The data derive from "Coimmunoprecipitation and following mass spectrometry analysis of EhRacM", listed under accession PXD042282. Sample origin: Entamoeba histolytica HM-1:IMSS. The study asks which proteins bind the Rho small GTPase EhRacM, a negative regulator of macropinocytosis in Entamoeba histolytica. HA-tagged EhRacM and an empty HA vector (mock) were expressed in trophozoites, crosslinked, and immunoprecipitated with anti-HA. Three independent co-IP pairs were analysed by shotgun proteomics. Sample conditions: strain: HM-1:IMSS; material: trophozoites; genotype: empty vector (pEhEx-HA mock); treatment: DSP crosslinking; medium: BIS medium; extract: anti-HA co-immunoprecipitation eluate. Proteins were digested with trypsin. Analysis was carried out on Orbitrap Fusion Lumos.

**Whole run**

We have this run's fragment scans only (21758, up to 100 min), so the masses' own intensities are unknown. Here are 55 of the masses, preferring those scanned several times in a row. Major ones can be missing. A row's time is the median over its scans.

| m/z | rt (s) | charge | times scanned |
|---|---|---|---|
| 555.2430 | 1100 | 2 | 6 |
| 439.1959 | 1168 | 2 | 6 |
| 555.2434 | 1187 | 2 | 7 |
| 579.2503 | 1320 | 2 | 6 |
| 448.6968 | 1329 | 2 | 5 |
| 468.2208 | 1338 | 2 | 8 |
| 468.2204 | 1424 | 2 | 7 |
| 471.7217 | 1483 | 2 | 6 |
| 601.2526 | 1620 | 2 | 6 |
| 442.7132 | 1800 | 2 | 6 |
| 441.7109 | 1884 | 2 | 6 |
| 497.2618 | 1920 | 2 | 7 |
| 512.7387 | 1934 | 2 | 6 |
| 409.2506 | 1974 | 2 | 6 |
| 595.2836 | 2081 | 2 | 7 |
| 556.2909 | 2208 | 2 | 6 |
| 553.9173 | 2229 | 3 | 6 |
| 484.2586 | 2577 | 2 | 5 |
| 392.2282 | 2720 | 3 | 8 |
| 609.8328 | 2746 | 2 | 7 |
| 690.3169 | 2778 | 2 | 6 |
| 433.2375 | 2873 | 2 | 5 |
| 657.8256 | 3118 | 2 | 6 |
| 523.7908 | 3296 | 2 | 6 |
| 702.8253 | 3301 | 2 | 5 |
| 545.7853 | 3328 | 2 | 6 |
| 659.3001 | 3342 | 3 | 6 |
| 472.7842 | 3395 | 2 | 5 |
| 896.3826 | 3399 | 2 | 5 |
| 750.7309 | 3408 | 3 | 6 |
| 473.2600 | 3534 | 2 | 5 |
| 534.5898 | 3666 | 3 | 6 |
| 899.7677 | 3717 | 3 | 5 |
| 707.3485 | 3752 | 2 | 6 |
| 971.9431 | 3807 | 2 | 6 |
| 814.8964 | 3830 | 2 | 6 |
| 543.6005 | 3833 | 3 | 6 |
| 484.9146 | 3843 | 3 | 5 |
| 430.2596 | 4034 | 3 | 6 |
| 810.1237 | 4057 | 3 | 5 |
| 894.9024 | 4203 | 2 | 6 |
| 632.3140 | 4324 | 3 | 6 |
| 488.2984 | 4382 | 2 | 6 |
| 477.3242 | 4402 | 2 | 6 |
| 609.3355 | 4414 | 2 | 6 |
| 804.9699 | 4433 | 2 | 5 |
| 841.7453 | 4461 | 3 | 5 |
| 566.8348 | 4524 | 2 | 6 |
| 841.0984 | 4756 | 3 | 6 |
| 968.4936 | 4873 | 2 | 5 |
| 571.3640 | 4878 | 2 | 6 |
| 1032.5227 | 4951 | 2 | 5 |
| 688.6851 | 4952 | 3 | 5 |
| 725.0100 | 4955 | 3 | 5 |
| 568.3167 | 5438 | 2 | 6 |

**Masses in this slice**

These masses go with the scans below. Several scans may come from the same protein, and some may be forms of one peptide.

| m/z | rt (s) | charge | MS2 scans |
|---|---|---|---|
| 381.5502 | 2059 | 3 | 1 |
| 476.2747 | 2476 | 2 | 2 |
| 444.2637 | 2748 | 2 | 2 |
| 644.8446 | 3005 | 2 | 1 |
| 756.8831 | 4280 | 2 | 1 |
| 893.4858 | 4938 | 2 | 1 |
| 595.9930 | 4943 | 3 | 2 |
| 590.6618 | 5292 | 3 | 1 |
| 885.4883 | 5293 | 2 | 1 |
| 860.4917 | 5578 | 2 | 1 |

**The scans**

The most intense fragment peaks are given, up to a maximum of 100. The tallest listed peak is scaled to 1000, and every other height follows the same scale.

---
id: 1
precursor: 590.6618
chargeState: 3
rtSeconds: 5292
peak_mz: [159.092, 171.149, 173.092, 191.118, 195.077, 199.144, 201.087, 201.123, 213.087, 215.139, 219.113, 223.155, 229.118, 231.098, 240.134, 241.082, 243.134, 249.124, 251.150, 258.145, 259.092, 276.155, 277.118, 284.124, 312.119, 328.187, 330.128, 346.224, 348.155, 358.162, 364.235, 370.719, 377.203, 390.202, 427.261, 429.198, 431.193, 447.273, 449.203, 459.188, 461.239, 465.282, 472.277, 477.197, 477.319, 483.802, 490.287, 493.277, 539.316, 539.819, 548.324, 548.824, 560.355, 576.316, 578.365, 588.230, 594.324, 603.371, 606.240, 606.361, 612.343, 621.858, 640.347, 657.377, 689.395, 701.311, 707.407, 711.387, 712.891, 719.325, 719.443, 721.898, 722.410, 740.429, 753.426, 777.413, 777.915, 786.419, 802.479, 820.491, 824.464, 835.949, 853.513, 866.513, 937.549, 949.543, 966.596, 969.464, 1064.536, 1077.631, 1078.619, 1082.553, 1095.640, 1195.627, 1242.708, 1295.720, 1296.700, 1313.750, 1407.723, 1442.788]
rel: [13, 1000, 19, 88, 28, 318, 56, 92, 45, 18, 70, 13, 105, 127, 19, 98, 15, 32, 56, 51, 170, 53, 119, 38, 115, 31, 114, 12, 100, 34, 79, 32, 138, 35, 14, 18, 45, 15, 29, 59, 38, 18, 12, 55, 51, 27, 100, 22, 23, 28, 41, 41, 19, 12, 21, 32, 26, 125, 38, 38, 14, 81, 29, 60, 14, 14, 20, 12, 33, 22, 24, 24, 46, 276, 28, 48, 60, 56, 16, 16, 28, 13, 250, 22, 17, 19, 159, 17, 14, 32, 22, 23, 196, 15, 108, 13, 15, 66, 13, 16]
Matches:
1. VVEEAFEIIHLLTEK (very strong, 99%)
Fragment annotation: 276.155 (y_2); 377.203 (y_3); 490.287 (y_4); 603.371 (y_5); 740.429 (y_6); 370.719 (y_6^2+); 853.513 (y_7); 427.261 (y_7^2+); 966.596 (y_8); 483.802 (y_8^2+); 1095.640 (y_9); 548.324 (y_9^2+); 1242.708 (y_10); 621.858 (y_10^2+); 1313.750 (y_11); 657.377 (y_11^2+); 1442.788 (y_12); 721.898 (y_12^2+); 786.419 (y_13^2+); 835.949 (y_14^2+); 199.144 (b_2); 328.187 (b_3); 258.145 (y_2-H2O); 472.277 (y_4-H2O); 1077.631 (y_9-H2O); 1078.619 (y_9-NH3); 539.316 (y_9-H2O^2+); 712.891 (y_12-H2O^2+); 777.413 (y_13-H2O^2+); 171.149 (a_2); 173.092 (internal EA-CO); 191.118 (internal AF-CO); 201.087 (internal EA); 201.123 (internal VE-CO); 213.087 (internal TE-H2O); 215.139 (internal LT); 219.113 (internal AF); 223.155 (internal IH-CO); 229.118 (internal VE); 231.098 (internal TE); 241.082 (internal EE-H2O); 243.134 (internal EI); 249.124 (internal FE-CO); 251.150 (internal IH); 259.092 (internal EE); 277.118 (internal FE); 312.119 (internal EEA-H2O); 330.128 (internal EEA); 348.155 (internal EAF); 358.162 (internal VEE); 364.235 (internal IIH); 390.202 (internal FEI); 429.198 (internal VEEA); 461.239 (internal AFEI); 465.282 (internal HLLT); 477.197 (internal EEAF); 477.319 (internal IIHL); 493.277 (internal EIIH); 539.819 (y_9-H2O^2+ 13C); 548.824 (y_9^2+ 13C); 777.915 (y_13-H2O^2+ 13C)

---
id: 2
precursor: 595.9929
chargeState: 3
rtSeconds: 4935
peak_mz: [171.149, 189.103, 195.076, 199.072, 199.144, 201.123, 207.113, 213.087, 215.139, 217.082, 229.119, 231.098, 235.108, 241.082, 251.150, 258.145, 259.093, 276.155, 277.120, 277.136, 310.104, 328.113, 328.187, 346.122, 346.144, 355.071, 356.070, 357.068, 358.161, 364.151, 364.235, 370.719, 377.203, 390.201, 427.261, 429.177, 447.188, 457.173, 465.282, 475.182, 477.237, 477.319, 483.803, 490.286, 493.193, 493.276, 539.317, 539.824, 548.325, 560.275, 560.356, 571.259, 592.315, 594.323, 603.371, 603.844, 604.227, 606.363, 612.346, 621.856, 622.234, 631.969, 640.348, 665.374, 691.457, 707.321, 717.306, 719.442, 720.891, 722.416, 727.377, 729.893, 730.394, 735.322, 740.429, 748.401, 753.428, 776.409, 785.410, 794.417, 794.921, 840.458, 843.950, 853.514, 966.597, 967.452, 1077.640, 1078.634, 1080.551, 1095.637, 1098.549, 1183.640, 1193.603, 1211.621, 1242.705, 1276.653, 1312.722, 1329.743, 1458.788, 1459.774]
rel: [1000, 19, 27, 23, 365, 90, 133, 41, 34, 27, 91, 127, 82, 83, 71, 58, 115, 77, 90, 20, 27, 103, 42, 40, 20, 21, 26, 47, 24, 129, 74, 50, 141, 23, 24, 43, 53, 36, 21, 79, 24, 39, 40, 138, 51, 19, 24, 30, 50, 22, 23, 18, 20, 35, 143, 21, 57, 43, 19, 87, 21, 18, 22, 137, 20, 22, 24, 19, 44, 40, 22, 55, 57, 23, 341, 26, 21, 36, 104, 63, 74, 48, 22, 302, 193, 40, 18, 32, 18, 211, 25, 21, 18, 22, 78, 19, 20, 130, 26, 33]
Matches:
1. VVEESFEIIHLLTEK (very strong, 99%)
Fragment annotation: 276.155 (y_2); 377.203 (y_3); 189.103 (y_3^2+); 490.286 (y_4); 603.371 (y_5); 740.429 (y_6); 370.719 (y_6^2+); 853.514 (y_7); 427.261 (y_7^2+); 966.597 (y_8); 483.803 (y_8^2+); 1095.637 (y_9); 548.325 (y_9^2+); 1242.705 (y_10); 621.856 (y_10^2+); 1329.743 (y_11); 665.374 (y_11^2+); 1458.788 (y_12); 729.893 (y_12^2+); 794.417 (y_13^2+); 843.950 (y_14^2+); 199.144 (b_2); 328.187 (b_3); 258.145 (y_2-H2O); 722.416 (y_6-H2O); 1077.640 (y_9-H2O); 539.317 (y_9-H2O^2+); 1312.722 (y_11-NH3); 720.891 (y_12-H2O^2+); 785.410 (y_13-H2O^2+); 171.149 (a_2); 199.072 (internal ES-H2O); 201.123 (internal VE-CO); 207.113 (internal SF-CO); 213.087 (internal TE-H2O); 215.139 (internal LT); 217.082 (internal ES); 229.119 (internal VE); 231.098 (internal TE); 235.108 (internal SF); 241.082 (internal EE-H2O); 251.150 (internal IH); 259.093 (internal EE); 277.120 (internal FE); 328.113 (internal EES-H2O); 346.122 (internal EES); 358.161 (internal VEE); 364.151 (internal ESF); 364.235 (internal IIH); 390.201 (internal FEI); 465.282 (internal HLLT); 477.237 (internal SFEI); 477.319 (internal IIHL); 493.193 (internal EESF); 493.276 (internal EIIH); 539.824 (y_9-H2O^2+ 13C); 730.394 (y_12^2+ 13C); 794.921 (y_13^2+ 13C)

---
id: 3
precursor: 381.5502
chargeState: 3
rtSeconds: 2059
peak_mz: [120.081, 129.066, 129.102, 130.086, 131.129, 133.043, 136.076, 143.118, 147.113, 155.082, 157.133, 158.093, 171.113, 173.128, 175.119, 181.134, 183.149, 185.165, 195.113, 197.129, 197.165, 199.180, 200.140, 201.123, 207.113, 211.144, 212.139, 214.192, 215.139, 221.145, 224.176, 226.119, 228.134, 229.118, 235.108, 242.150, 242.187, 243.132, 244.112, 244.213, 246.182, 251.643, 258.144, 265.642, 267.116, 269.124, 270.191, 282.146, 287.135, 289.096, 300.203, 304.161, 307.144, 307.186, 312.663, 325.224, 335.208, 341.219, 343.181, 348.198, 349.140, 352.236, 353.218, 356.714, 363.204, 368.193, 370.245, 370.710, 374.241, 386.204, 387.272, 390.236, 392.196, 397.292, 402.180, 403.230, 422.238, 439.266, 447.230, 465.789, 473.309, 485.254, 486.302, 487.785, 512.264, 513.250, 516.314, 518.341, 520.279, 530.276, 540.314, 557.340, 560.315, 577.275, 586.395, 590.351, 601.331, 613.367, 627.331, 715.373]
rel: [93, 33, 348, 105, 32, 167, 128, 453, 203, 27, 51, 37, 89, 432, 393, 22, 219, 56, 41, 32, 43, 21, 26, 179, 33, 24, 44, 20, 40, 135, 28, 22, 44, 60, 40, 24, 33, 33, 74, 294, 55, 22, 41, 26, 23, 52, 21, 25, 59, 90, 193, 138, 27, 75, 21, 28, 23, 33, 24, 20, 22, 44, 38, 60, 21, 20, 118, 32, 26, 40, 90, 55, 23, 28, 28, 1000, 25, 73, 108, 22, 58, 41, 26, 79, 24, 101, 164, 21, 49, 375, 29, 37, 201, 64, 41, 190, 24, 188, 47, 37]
Matches:
1. KIQC[+57.0215]PIVER (very strong, 99%)
Fragment annotation: 175.119 (y_1); 304.161 (y_2); 403.230 (y_3); 516.314 (y_4); 613.367 (y_5); 307.186 (y_5^2+); 242.187 (b_2); 370.245 (b_3); 530.276 (b_4); 265.642 (b_4^2+); 627.331 (b_5); 370.710 (b_6^2+); 158.093 (y_1-NH3); 287.135 (y_2-NH3); 386.204 (y_3-NH3); 224.176 (b_2-H2O); 352.236 (b_3-H2O); 353.218 (b_3-NH3); 512.264 (b_4-H2O); 513.250 (b_4-NH3); 214.192 (a_2); 402.180 (internal IQC[+57.0215]); 133.043 (C(cam) immonium)

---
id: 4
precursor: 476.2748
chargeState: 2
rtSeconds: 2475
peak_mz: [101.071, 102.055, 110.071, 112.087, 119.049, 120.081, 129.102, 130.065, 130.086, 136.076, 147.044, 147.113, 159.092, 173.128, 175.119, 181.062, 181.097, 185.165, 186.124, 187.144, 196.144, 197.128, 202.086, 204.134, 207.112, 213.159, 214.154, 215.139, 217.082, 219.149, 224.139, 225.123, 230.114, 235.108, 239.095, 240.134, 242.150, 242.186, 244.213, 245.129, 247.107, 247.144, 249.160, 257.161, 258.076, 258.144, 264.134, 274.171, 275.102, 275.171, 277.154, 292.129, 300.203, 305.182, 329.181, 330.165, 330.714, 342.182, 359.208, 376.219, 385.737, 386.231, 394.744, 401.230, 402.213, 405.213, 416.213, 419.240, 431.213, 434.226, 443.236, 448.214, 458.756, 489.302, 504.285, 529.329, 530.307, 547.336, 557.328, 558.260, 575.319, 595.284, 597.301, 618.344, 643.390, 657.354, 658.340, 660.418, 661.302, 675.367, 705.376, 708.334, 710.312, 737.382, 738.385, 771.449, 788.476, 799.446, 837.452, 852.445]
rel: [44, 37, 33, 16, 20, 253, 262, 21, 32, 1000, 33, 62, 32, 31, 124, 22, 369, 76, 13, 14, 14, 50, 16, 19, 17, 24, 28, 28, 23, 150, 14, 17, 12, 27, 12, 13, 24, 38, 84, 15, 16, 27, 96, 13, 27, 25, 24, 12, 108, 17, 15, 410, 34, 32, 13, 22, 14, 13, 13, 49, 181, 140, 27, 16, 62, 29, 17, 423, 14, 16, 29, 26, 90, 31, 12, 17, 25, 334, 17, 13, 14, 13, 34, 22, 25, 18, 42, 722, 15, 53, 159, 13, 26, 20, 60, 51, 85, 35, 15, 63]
Matches:
1. YQIKPFR (very strong, 99%)
Fragment annotation: 175.119 (y_1); 419.240 (y_3); 547.336 (y_4); 274.171 (y_4^2+); 660.418 (y_5); 330.714 (y_5^2+); 788.476 (y_6); 394.744 (y_6^2+); 292.129 (b_2); 405.213 (b_3); 401.230 (y_3-H2O); 402.213 (y_3-NH3); 530.307 (y_4-NH3); 643.390 (y_5-NH3); 771.449 (y_6-NH3); 386.231 (y_6-NH3^2+); 275.102 (b_2-NH3); 264.134 (a_2); 214.154 (internal QI-CO); 242.150 (internal QI); 242.186 (internal IK); 245.129 (internal PF); 101.071 (Q immonium); 112.087 (R-NH3 immonium); 120.081 (F immonium); 136.076 (Y immonium)

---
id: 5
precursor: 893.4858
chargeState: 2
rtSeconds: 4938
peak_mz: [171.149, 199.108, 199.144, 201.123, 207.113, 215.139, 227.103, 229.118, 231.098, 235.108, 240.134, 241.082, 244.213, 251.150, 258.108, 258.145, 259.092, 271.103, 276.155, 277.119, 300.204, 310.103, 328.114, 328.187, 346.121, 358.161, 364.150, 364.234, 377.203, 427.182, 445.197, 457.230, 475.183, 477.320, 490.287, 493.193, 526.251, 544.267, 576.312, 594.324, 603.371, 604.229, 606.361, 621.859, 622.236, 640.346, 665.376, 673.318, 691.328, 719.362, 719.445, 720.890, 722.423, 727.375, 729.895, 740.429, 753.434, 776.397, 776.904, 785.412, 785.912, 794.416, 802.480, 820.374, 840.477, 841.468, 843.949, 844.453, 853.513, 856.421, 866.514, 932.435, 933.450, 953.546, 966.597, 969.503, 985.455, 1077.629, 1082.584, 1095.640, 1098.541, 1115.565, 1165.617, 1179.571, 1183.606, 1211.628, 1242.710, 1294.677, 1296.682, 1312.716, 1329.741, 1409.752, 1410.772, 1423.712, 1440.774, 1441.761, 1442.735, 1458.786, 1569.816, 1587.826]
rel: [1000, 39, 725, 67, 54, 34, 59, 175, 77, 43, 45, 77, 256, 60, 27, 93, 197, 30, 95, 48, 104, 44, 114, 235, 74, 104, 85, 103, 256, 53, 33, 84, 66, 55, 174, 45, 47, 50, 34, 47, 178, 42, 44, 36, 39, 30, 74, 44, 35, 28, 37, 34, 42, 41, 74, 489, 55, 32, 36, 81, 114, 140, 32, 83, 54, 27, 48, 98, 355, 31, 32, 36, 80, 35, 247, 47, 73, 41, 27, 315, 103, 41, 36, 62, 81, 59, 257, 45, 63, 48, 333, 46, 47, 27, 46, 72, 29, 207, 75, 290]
Same neutral mass as scan 2, in a different charge state and at about the same time. Shared peaks include scan 2's y_10, y_10^2+, y_11, y_11^2+, y_12, y_12^2+, y_13^2+ and y_14^2+.
Matches:
1. VVEESFEIIHLLTEK (very strong, 99%)
Fragment annotation: 276.155 (y_2); 377.203 (y_3); 490.287 (y_4); 603.371 (y_5); 740.429 (y_6); 853.513 (y_7); 966.597 (y_8); 1095.640 (y_9); 1242.710 (y_10); 621.859 (y_10^2+); 1329.741 (y_11); 665.376 (y_11^2+); 1458.786 (y_12); 729.895 (y_12^2+); 1587.826 (y_13); 794.416 (y_13^2+); 843.949 (y_14^2+); 199.144 (b_2); 328.187 (b_3); 457.230 (b_4); 544.267 (b_5); 691.328 (b_6); 820.374 (b_7); 933.450 (b_8); 1183.606 (b_10); 1296.682 (b_11); 258.145 (y_2-H2O); 722.423 (y_6-H2O); 1077.629 (y_9-H2O); 1312.716 (y_11-NH3); 1440.774 (y_12-H2O); 1441.761 (y_12-NH3); 720.890 (y_12-H2O^2+); 1569.816 (y_13-H2O); 785.412 (y_13-H2O^2+); 526.251 (b_5-H2O); 673.318 (b_6-H2O); 171.149 (a_2); 201.123 (internal VE-CO); 207.113 (internal SF-CO); 215.139 (internal LT); 229.118 (internal VE); 231.098 (internal TE); 235.108 (internal SF); 241.082 (internal EE-H2O); 251.150 (internal IH); 259.092 (internal EE); 277.119 (internal FE); 358.161 (internal VEE); 364.150 (internal ESF); 364.234 (internal IIH); 477.320 (internal IIHL); 493.193 (internal EESF); 785.912 (y_13-H2O^2+ 13C)

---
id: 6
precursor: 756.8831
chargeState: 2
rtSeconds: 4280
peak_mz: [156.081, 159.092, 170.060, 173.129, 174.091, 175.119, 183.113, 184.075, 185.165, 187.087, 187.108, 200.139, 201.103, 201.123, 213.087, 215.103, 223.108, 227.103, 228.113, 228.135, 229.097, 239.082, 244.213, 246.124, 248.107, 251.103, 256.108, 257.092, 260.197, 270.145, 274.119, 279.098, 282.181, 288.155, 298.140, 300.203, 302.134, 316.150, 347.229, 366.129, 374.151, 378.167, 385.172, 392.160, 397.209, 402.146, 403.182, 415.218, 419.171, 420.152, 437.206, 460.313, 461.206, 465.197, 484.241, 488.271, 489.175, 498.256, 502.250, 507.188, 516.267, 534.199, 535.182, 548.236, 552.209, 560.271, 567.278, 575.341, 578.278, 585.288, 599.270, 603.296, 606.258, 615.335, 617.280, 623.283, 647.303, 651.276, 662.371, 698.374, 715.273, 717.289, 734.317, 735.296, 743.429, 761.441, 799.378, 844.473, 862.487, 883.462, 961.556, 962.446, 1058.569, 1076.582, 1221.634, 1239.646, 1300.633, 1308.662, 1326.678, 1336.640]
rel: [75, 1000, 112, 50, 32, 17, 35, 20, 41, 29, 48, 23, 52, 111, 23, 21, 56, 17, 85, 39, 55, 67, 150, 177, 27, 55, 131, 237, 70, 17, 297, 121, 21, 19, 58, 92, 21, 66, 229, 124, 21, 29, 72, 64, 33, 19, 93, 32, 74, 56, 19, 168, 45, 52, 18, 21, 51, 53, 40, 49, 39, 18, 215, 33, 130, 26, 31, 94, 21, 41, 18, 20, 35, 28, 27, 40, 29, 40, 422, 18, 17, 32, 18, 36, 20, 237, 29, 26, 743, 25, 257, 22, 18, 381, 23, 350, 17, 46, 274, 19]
Matches:
1. WSYDVTVSDISLK (very strong, 99%)
Fragment annotation: 260.197 (y_2); 347.229 (y_3); 460.313 (y_4); 575.341 (y_5); 662.371 (y_6); 761.441 (y_7); 862.487 (y_8); 961.556 (y_9); 1076.582 (y_10); 1239.646 (y_11); 1326.678 (y_12); 274.119 (b_2); 552.209 (b_4); 651.276 (b_5); 743.429 (y_7-H2O); 844.473 (y_8-H2O); 1058.569 (y_10-H2O); 1221.634 (y_11-H2O); 1308.662 (y_12-H2O); 256.108 (b_2-H2O); 419.171 (b_3-H2O); 534.199 (b_4-H2O); 734.317 (b_6-H2O); 246.124 (a_2); 623.283 (a_5); 173.129 (internal VT-CO); 183.113 (internal VT-H2O); 187.108 (internal VS); 201.123 (internal VT); 215.103 (internal DV); 223.108 (internal SY-CO); 251.103 (internal SY); 270.145 (internal TVS-H2O); 279.098 (internal YD); 288.155 (internal TVS); 298.140 (internal DVT-H2O); 302.134 (internal VSD); 316.150 (internal DVT); 366.129 (internal SYD); 378.167 (internal YDV); 403.182 (internal TVSD); 415.218 (internal DVTV); 465.197 (internal SYDV); 159.092 (W immonium)

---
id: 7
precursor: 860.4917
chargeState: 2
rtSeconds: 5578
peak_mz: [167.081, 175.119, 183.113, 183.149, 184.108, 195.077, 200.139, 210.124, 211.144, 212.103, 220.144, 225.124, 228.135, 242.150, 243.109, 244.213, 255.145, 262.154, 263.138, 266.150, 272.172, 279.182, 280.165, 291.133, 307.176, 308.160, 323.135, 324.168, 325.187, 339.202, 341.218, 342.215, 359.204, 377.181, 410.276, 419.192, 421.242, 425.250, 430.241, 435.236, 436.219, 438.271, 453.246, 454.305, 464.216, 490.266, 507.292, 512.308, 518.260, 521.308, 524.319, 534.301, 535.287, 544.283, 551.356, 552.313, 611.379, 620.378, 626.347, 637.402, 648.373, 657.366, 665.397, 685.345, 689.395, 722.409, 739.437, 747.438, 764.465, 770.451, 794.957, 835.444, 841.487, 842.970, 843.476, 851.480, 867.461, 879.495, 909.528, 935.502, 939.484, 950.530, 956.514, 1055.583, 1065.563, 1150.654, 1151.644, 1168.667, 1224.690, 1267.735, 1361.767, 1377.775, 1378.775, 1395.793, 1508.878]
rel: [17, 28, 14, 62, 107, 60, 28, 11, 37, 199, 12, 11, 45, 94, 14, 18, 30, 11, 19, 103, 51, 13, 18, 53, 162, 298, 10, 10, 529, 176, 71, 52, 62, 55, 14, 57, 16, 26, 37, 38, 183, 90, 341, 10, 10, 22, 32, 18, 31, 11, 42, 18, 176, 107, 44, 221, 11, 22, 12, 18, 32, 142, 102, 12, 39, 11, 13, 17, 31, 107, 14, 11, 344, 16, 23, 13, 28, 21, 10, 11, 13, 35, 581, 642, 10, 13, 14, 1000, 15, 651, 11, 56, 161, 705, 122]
Matches:
1. NPIQVLVDAIINASPR (very strong, 99%)
Fragment annotation: 175.119 (y_1); 272.172 (y_2); 359.204 (y_3); 430.241 (y_4); 544.283 (y_5); 657.366 (y_6); 770.451 (y_7); 841.487 (y_8); 956.514 (y_9); 1055.583 (y_10); 1168.667 (y_11); 1267.735 (y_12); 1395.793 (y_13); 1508.878 (y_14); 212.103 (b_2); 325.187 (b_3); 453.246 (b_4); 552.313 (b_5); 665.397 (b_6); 764.465 (b_7); 879.495 (b_8); 950.530 (b_9); 1361.767 (b_13); 255.145 (y_2-NH3); 939.484 (y_9-NH3); 1150.654 (y_11-H2O); 1151.644 (y_11-NH3); 1377.775 (y_13-H2O); 1378.775 (y_13-NH3); 689.395 (y_13-H2O^2+); 794.957 (y_15-NH3^2+); 195.077 (b_2-NH3); 307.176 (b_3-H2O); 308.160 (b_3-NH3); 435.236 (b_4-H2O); 436.219 (b_4-NH3); 534.301 (b_5-H2O); 535.287 (b_5-NH3); 648.373 (b_6-NH3); 747.438 (b_7-NH3); 184.108 (a_2); 425.250 (a_4); 524.319 (a_5); 637.402 (a_6); 851.480 (precursor-H2O^2+); 183.149 (internal PI-CO); 200.139 (internal QV-CO); 211.144 (internal PI); 228.135 (internal QV); 242.150 (internal IQ); 339.202 (internal PIQ); 341.218 (internal IQV); 438.271 (internal PIQV); 454.305 (internal IQVL); 551.356 (internal PIQVL)

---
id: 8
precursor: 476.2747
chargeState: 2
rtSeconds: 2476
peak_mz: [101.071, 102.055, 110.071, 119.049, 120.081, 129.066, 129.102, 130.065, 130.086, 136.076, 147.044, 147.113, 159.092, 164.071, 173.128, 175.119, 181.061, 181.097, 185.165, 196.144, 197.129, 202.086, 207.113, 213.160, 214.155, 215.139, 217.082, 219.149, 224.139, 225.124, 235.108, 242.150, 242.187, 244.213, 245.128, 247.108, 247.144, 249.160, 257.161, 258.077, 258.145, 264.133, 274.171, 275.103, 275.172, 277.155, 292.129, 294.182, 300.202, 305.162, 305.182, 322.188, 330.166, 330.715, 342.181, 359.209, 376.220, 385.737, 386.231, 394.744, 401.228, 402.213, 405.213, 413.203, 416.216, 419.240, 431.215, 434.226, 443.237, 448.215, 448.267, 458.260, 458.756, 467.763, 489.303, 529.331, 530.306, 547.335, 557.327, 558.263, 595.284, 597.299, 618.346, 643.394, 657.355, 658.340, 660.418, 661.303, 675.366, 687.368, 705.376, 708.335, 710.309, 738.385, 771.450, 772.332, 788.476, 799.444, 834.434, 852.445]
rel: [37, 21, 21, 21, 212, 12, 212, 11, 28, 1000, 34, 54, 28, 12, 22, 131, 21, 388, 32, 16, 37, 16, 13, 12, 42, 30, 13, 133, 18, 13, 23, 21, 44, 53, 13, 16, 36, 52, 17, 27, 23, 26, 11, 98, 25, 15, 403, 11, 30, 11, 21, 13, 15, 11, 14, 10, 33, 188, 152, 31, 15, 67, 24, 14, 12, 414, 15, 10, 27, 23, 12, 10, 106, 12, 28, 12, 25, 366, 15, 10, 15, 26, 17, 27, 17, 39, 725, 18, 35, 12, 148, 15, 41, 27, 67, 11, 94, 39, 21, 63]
Same precursor as scan 4 and at about the same time. Recurring here: scan 4's y_1, y_3, y_4, y_4^2+, y_5, y_5^2+, y_6 and y_6^2+.
Matches:
1. YQIKPFR (very strong, 99%)
Fragment annotation: 175.119 (y_1); 322.188 (y_2); 419.240 (y_3); 547.335 (y_4); 274.171 (y_4^2+); 660.418 (y_5); 330.715 (y_5^2+); 788.476 (y_6); 394.744 (y_6^2+); 292.129 (b_2); 405.213 (b_3); 305.162 (y_2-NH3); 401.228 (y_3-H2O); 402.213 (y_3-NH3); 530.306 (y_4-NH3); 643.394 (y_5-NH3); 771.450 (y_6-NH3); 386.231 (y_6-NH3^2+); 275.103 (b_2-NH3); 264.133 (a_2); 467.763 (precursor-NH3^2+); 214.155 (internal QI-CO); 242.150 (internal QI); 242.187 (internal IK); 245.128 (internal PF); 101.071 (Q immonium); 120.081 (F immonium); 136.076 (Y immonium)

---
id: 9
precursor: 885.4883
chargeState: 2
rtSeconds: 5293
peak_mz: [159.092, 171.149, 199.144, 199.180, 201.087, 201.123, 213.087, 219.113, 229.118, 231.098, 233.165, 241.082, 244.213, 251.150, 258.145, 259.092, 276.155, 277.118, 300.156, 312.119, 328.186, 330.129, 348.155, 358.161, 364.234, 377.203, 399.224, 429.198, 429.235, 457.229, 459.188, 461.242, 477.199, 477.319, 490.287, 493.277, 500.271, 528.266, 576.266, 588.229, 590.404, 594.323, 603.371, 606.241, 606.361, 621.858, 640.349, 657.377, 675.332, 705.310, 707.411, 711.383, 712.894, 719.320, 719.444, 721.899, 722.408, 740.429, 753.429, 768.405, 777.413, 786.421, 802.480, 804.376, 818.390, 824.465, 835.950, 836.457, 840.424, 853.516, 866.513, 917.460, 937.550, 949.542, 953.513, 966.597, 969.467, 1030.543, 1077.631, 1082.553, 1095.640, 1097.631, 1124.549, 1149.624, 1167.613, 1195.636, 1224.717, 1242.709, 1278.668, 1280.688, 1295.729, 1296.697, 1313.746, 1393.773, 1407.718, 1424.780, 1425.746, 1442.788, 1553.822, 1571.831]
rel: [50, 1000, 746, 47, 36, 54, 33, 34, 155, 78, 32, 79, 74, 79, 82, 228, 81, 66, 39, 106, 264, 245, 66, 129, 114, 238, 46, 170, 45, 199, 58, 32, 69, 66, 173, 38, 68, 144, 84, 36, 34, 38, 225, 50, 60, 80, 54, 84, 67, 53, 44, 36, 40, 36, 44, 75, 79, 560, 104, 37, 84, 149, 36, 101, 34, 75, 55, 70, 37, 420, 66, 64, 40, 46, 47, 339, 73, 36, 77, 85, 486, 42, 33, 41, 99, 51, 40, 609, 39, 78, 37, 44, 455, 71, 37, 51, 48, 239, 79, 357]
Same neutral mass as scan 1, in a different charge state and at about the same time. The peaks in common include that scan's y_10, y_10^2+, y_11, y_11^2+, y_12, y_12^2+, y_13^2+ and y_14^2+.
Matches:
1. VVEEAFEIIHLLTEK (very strong, 99%)
Fragment annotation: 276.155 (y_2); 377.203 (y_3); 490.287 (y_4); 603.371 (y_5); 740.429 (y_6); 853.516 (y_7); 966.597 (y_8); 1095.640 (y_9); 1242.709 (y_10); 621.858 (y_10^2+); 1313.746 (y_11); 657.377 (y_11^2+); 1442.788 (y_12); 721.899 (y_12^2+); 1571.831 (y_13); 786.421 (y_13^2+); 835.950 (y_14^2+); 199.144 (b_2); 328.186 (b_3); 457.229 (b_4); 528.266 (b_5); 675.332 (b_6); 804.376 (b_7); 917.460 (b_8); 1030.543 (b_9); 1167.613 (b_10); 1280.688 (b_11); 1393.773 (b_12); 258.145 (y_2-H2O); 1077.631 (y_9-H2O); 1295.729 (y_11-H2O); 1424.780 (y_12-H2O); 712.894 (y_12-H2O^2+); 1553.822 (y_13-H2O); 777.413 (y_13-H2O^2+); 171.149 (a_2); 429.235 (a_4); 500.271 (a_5); 201.087 (internal EA); 201.123 (internal VE-CO); 213.087 (internal TE-H2O); 219.113 (internal AF); 229.118 (internal VE); 231.098 (internal TE); 241.082 (internal EE-H2O); 251.150 (internal IH); 259.092 (internal EE); 277.118 (internal FE); 312.119 (internal EEA-H2O); 330.129 (internal EEA); 348.155 (internal EAF); 358.161 (internal VEE); 364.234 (internal IIH); 429.198 (internal VEEA); 461.242 (internal AFEI); 477.199 (internal EEAF); 477.319 (internal IIHL); 493.277 (internal EIIH); 836.457 (y_14^2+ 13C)

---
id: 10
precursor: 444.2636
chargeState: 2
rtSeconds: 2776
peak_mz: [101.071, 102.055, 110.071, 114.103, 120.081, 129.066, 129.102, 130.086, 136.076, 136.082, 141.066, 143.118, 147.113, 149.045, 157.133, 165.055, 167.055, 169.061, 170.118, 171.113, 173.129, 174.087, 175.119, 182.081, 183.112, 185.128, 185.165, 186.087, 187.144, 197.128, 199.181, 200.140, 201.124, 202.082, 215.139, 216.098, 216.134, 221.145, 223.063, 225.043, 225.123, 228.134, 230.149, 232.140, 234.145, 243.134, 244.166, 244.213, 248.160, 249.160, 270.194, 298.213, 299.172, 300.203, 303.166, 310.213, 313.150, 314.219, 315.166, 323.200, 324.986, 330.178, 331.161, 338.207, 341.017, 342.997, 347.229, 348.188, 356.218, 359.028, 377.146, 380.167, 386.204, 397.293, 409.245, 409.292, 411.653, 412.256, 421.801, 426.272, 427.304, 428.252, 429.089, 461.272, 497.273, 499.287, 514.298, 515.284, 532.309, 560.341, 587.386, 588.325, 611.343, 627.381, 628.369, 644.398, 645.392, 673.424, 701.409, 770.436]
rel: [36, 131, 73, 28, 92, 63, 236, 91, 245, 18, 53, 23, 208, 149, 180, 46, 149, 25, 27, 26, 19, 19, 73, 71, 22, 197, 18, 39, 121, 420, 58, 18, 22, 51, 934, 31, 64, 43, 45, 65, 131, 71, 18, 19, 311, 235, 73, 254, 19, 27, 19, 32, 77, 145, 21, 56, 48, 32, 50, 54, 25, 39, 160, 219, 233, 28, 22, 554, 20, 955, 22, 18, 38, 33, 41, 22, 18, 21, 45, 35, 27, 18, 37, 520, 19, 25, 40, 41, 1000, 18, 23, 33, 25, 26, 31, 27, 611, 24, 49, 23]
Matches:
1. ELLAINSK (very strong, 99%)
Fragment annotation: 147.113 (y_1); 234.145 (y_2); 348.188 (y_3); 461.272 (y_4); 532.309 (y_5); 645.392 (y_6); 323.200 (y_6^2+); 243.134 (b_2); 356.218 (b_3); 129.102 (y_1-H2O); 130.086 (y_1-NH3); 216.134 (y_2-H2O); 330.178 (y_3-H2O); 331.161 (y_3-NH3); 514.298 (y_5-H2O); 515.284 (y_5-NH3); 627.381 (y_6-H2O); 628.369 (y_6-NH3); 225.123 (b_2-H2O); 338.207 (b_3-H2O); 409.245 (b_4-H2O); 102.055 (a_1); 215.139 (a_2); 157.133 (internal LA-CO); 174.087 (internal NS-CO); 185.128 (internal LA); 200.140 (internal IN-CO); 202.082 (internal NS); 228.134 (internal IN); 298.213 (internal LLA); 299.172 (internal AIN); 315.166 (internal INS); 386.204 (internal AINS); 412.256 (internal LAIN)

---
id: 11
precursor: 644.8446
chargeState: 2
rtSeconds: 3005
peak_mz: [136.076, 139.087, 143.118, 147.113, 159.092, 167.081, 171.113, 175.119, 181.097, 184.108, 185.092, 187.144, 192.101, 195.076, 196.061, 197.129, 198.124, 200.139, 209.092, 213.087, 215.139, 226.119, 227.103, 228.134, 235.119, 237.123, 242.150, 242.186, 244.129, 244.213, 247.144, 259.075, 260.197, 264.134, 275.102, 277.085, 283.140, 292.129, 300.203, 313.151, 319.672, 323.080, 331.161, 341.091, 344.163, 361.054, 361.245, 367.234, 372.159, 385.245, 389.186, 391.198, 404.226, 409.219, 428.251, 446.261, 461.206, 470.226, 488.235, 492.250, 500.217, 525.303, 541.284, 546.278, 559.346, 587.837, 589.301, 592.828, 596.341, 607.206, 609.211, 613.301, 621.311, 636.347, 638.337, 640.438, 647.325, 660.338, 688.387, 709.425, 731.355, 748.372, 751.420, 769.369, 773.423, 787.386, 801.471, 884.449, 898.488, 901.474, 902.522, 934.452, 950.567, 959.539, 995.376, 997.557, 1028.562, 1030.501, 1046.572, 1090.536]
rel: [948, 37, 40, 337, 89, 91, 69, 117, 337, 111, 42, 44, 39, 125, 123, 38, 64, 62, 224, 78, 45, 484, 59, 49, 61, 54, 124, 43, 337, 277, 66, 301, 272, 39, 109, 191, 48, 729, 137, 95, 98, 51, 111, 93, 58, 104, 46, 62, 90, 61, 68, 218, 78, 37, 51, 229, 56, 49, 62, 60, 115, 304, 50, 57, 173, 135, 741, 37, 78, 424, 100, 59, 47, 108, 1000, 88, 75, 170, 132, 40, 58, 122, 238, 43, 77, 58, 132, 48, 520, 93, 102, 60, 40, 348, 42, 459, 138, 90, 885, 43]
Matches:
1. YQVFLPHTAGR (very strong, 99%)
Fragment annotation: 175.119 (y_1); 404.226 (y_4); 541.284 (y_5); 638.337 (y_6); 319.672 (y_6^2+); 751.420 (y_7); 898.488 (y_8); 997.557 (y_9); 292.129 (b_2); 391.198 (b_3); 621.311 (y_6-NH3); 275.102 (b_2-NH3); 264.134 (a_2); 136.076 (Y immonium)
Probably co-isolated: EM[+15.9949]IQLAPPTM[+15.9949]K, 2+, precursor 645.82. Ions: 147.113 (y_1); 277.085 (b_2); 492.250 (y_4); 589.301 (y_5); 660.338 (y_6); 773.423 (y_7); 901.474 (y_8)

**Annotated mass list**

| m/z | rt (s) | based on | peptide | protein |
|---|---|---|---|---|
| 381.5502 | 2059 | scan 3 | KIQC[+57.0215]PIVER | RPS5 |
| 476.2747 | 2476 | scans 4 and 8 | YQIKPFR | RPS5 |
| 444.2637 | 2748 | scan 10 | ELLAINSK | RPS5 |
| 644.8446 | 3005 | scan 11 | YQVFLPHTAGR | RPS5 |
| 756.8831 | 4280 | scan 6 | WSYDVTVSDISLK | RPS5 |
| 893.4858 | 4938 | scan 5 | VVEESFEIIHLLTEK | RPS5 |
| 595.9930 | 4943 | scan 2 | VVEESFEIIHLLTEK | RPS5 |
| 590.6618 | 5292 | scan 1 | VVEEAFEIIHLLTEK | a variant or close relative of RPS5 |
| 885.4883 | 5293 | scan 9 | VVEEAFEIIHLLTEK | a variant or close relative of RPS5 |
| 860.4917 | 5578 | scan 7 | NPIQVLVDAIINASPR | RPS5 |

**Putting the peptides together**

- Scans 1, 2, 3, 4, 5, 6, 7, 8, 9, 10 and 11: 8 peptides of Small ribosomal subunit protein uS7 (RPS5, O15587) or of its close relatives.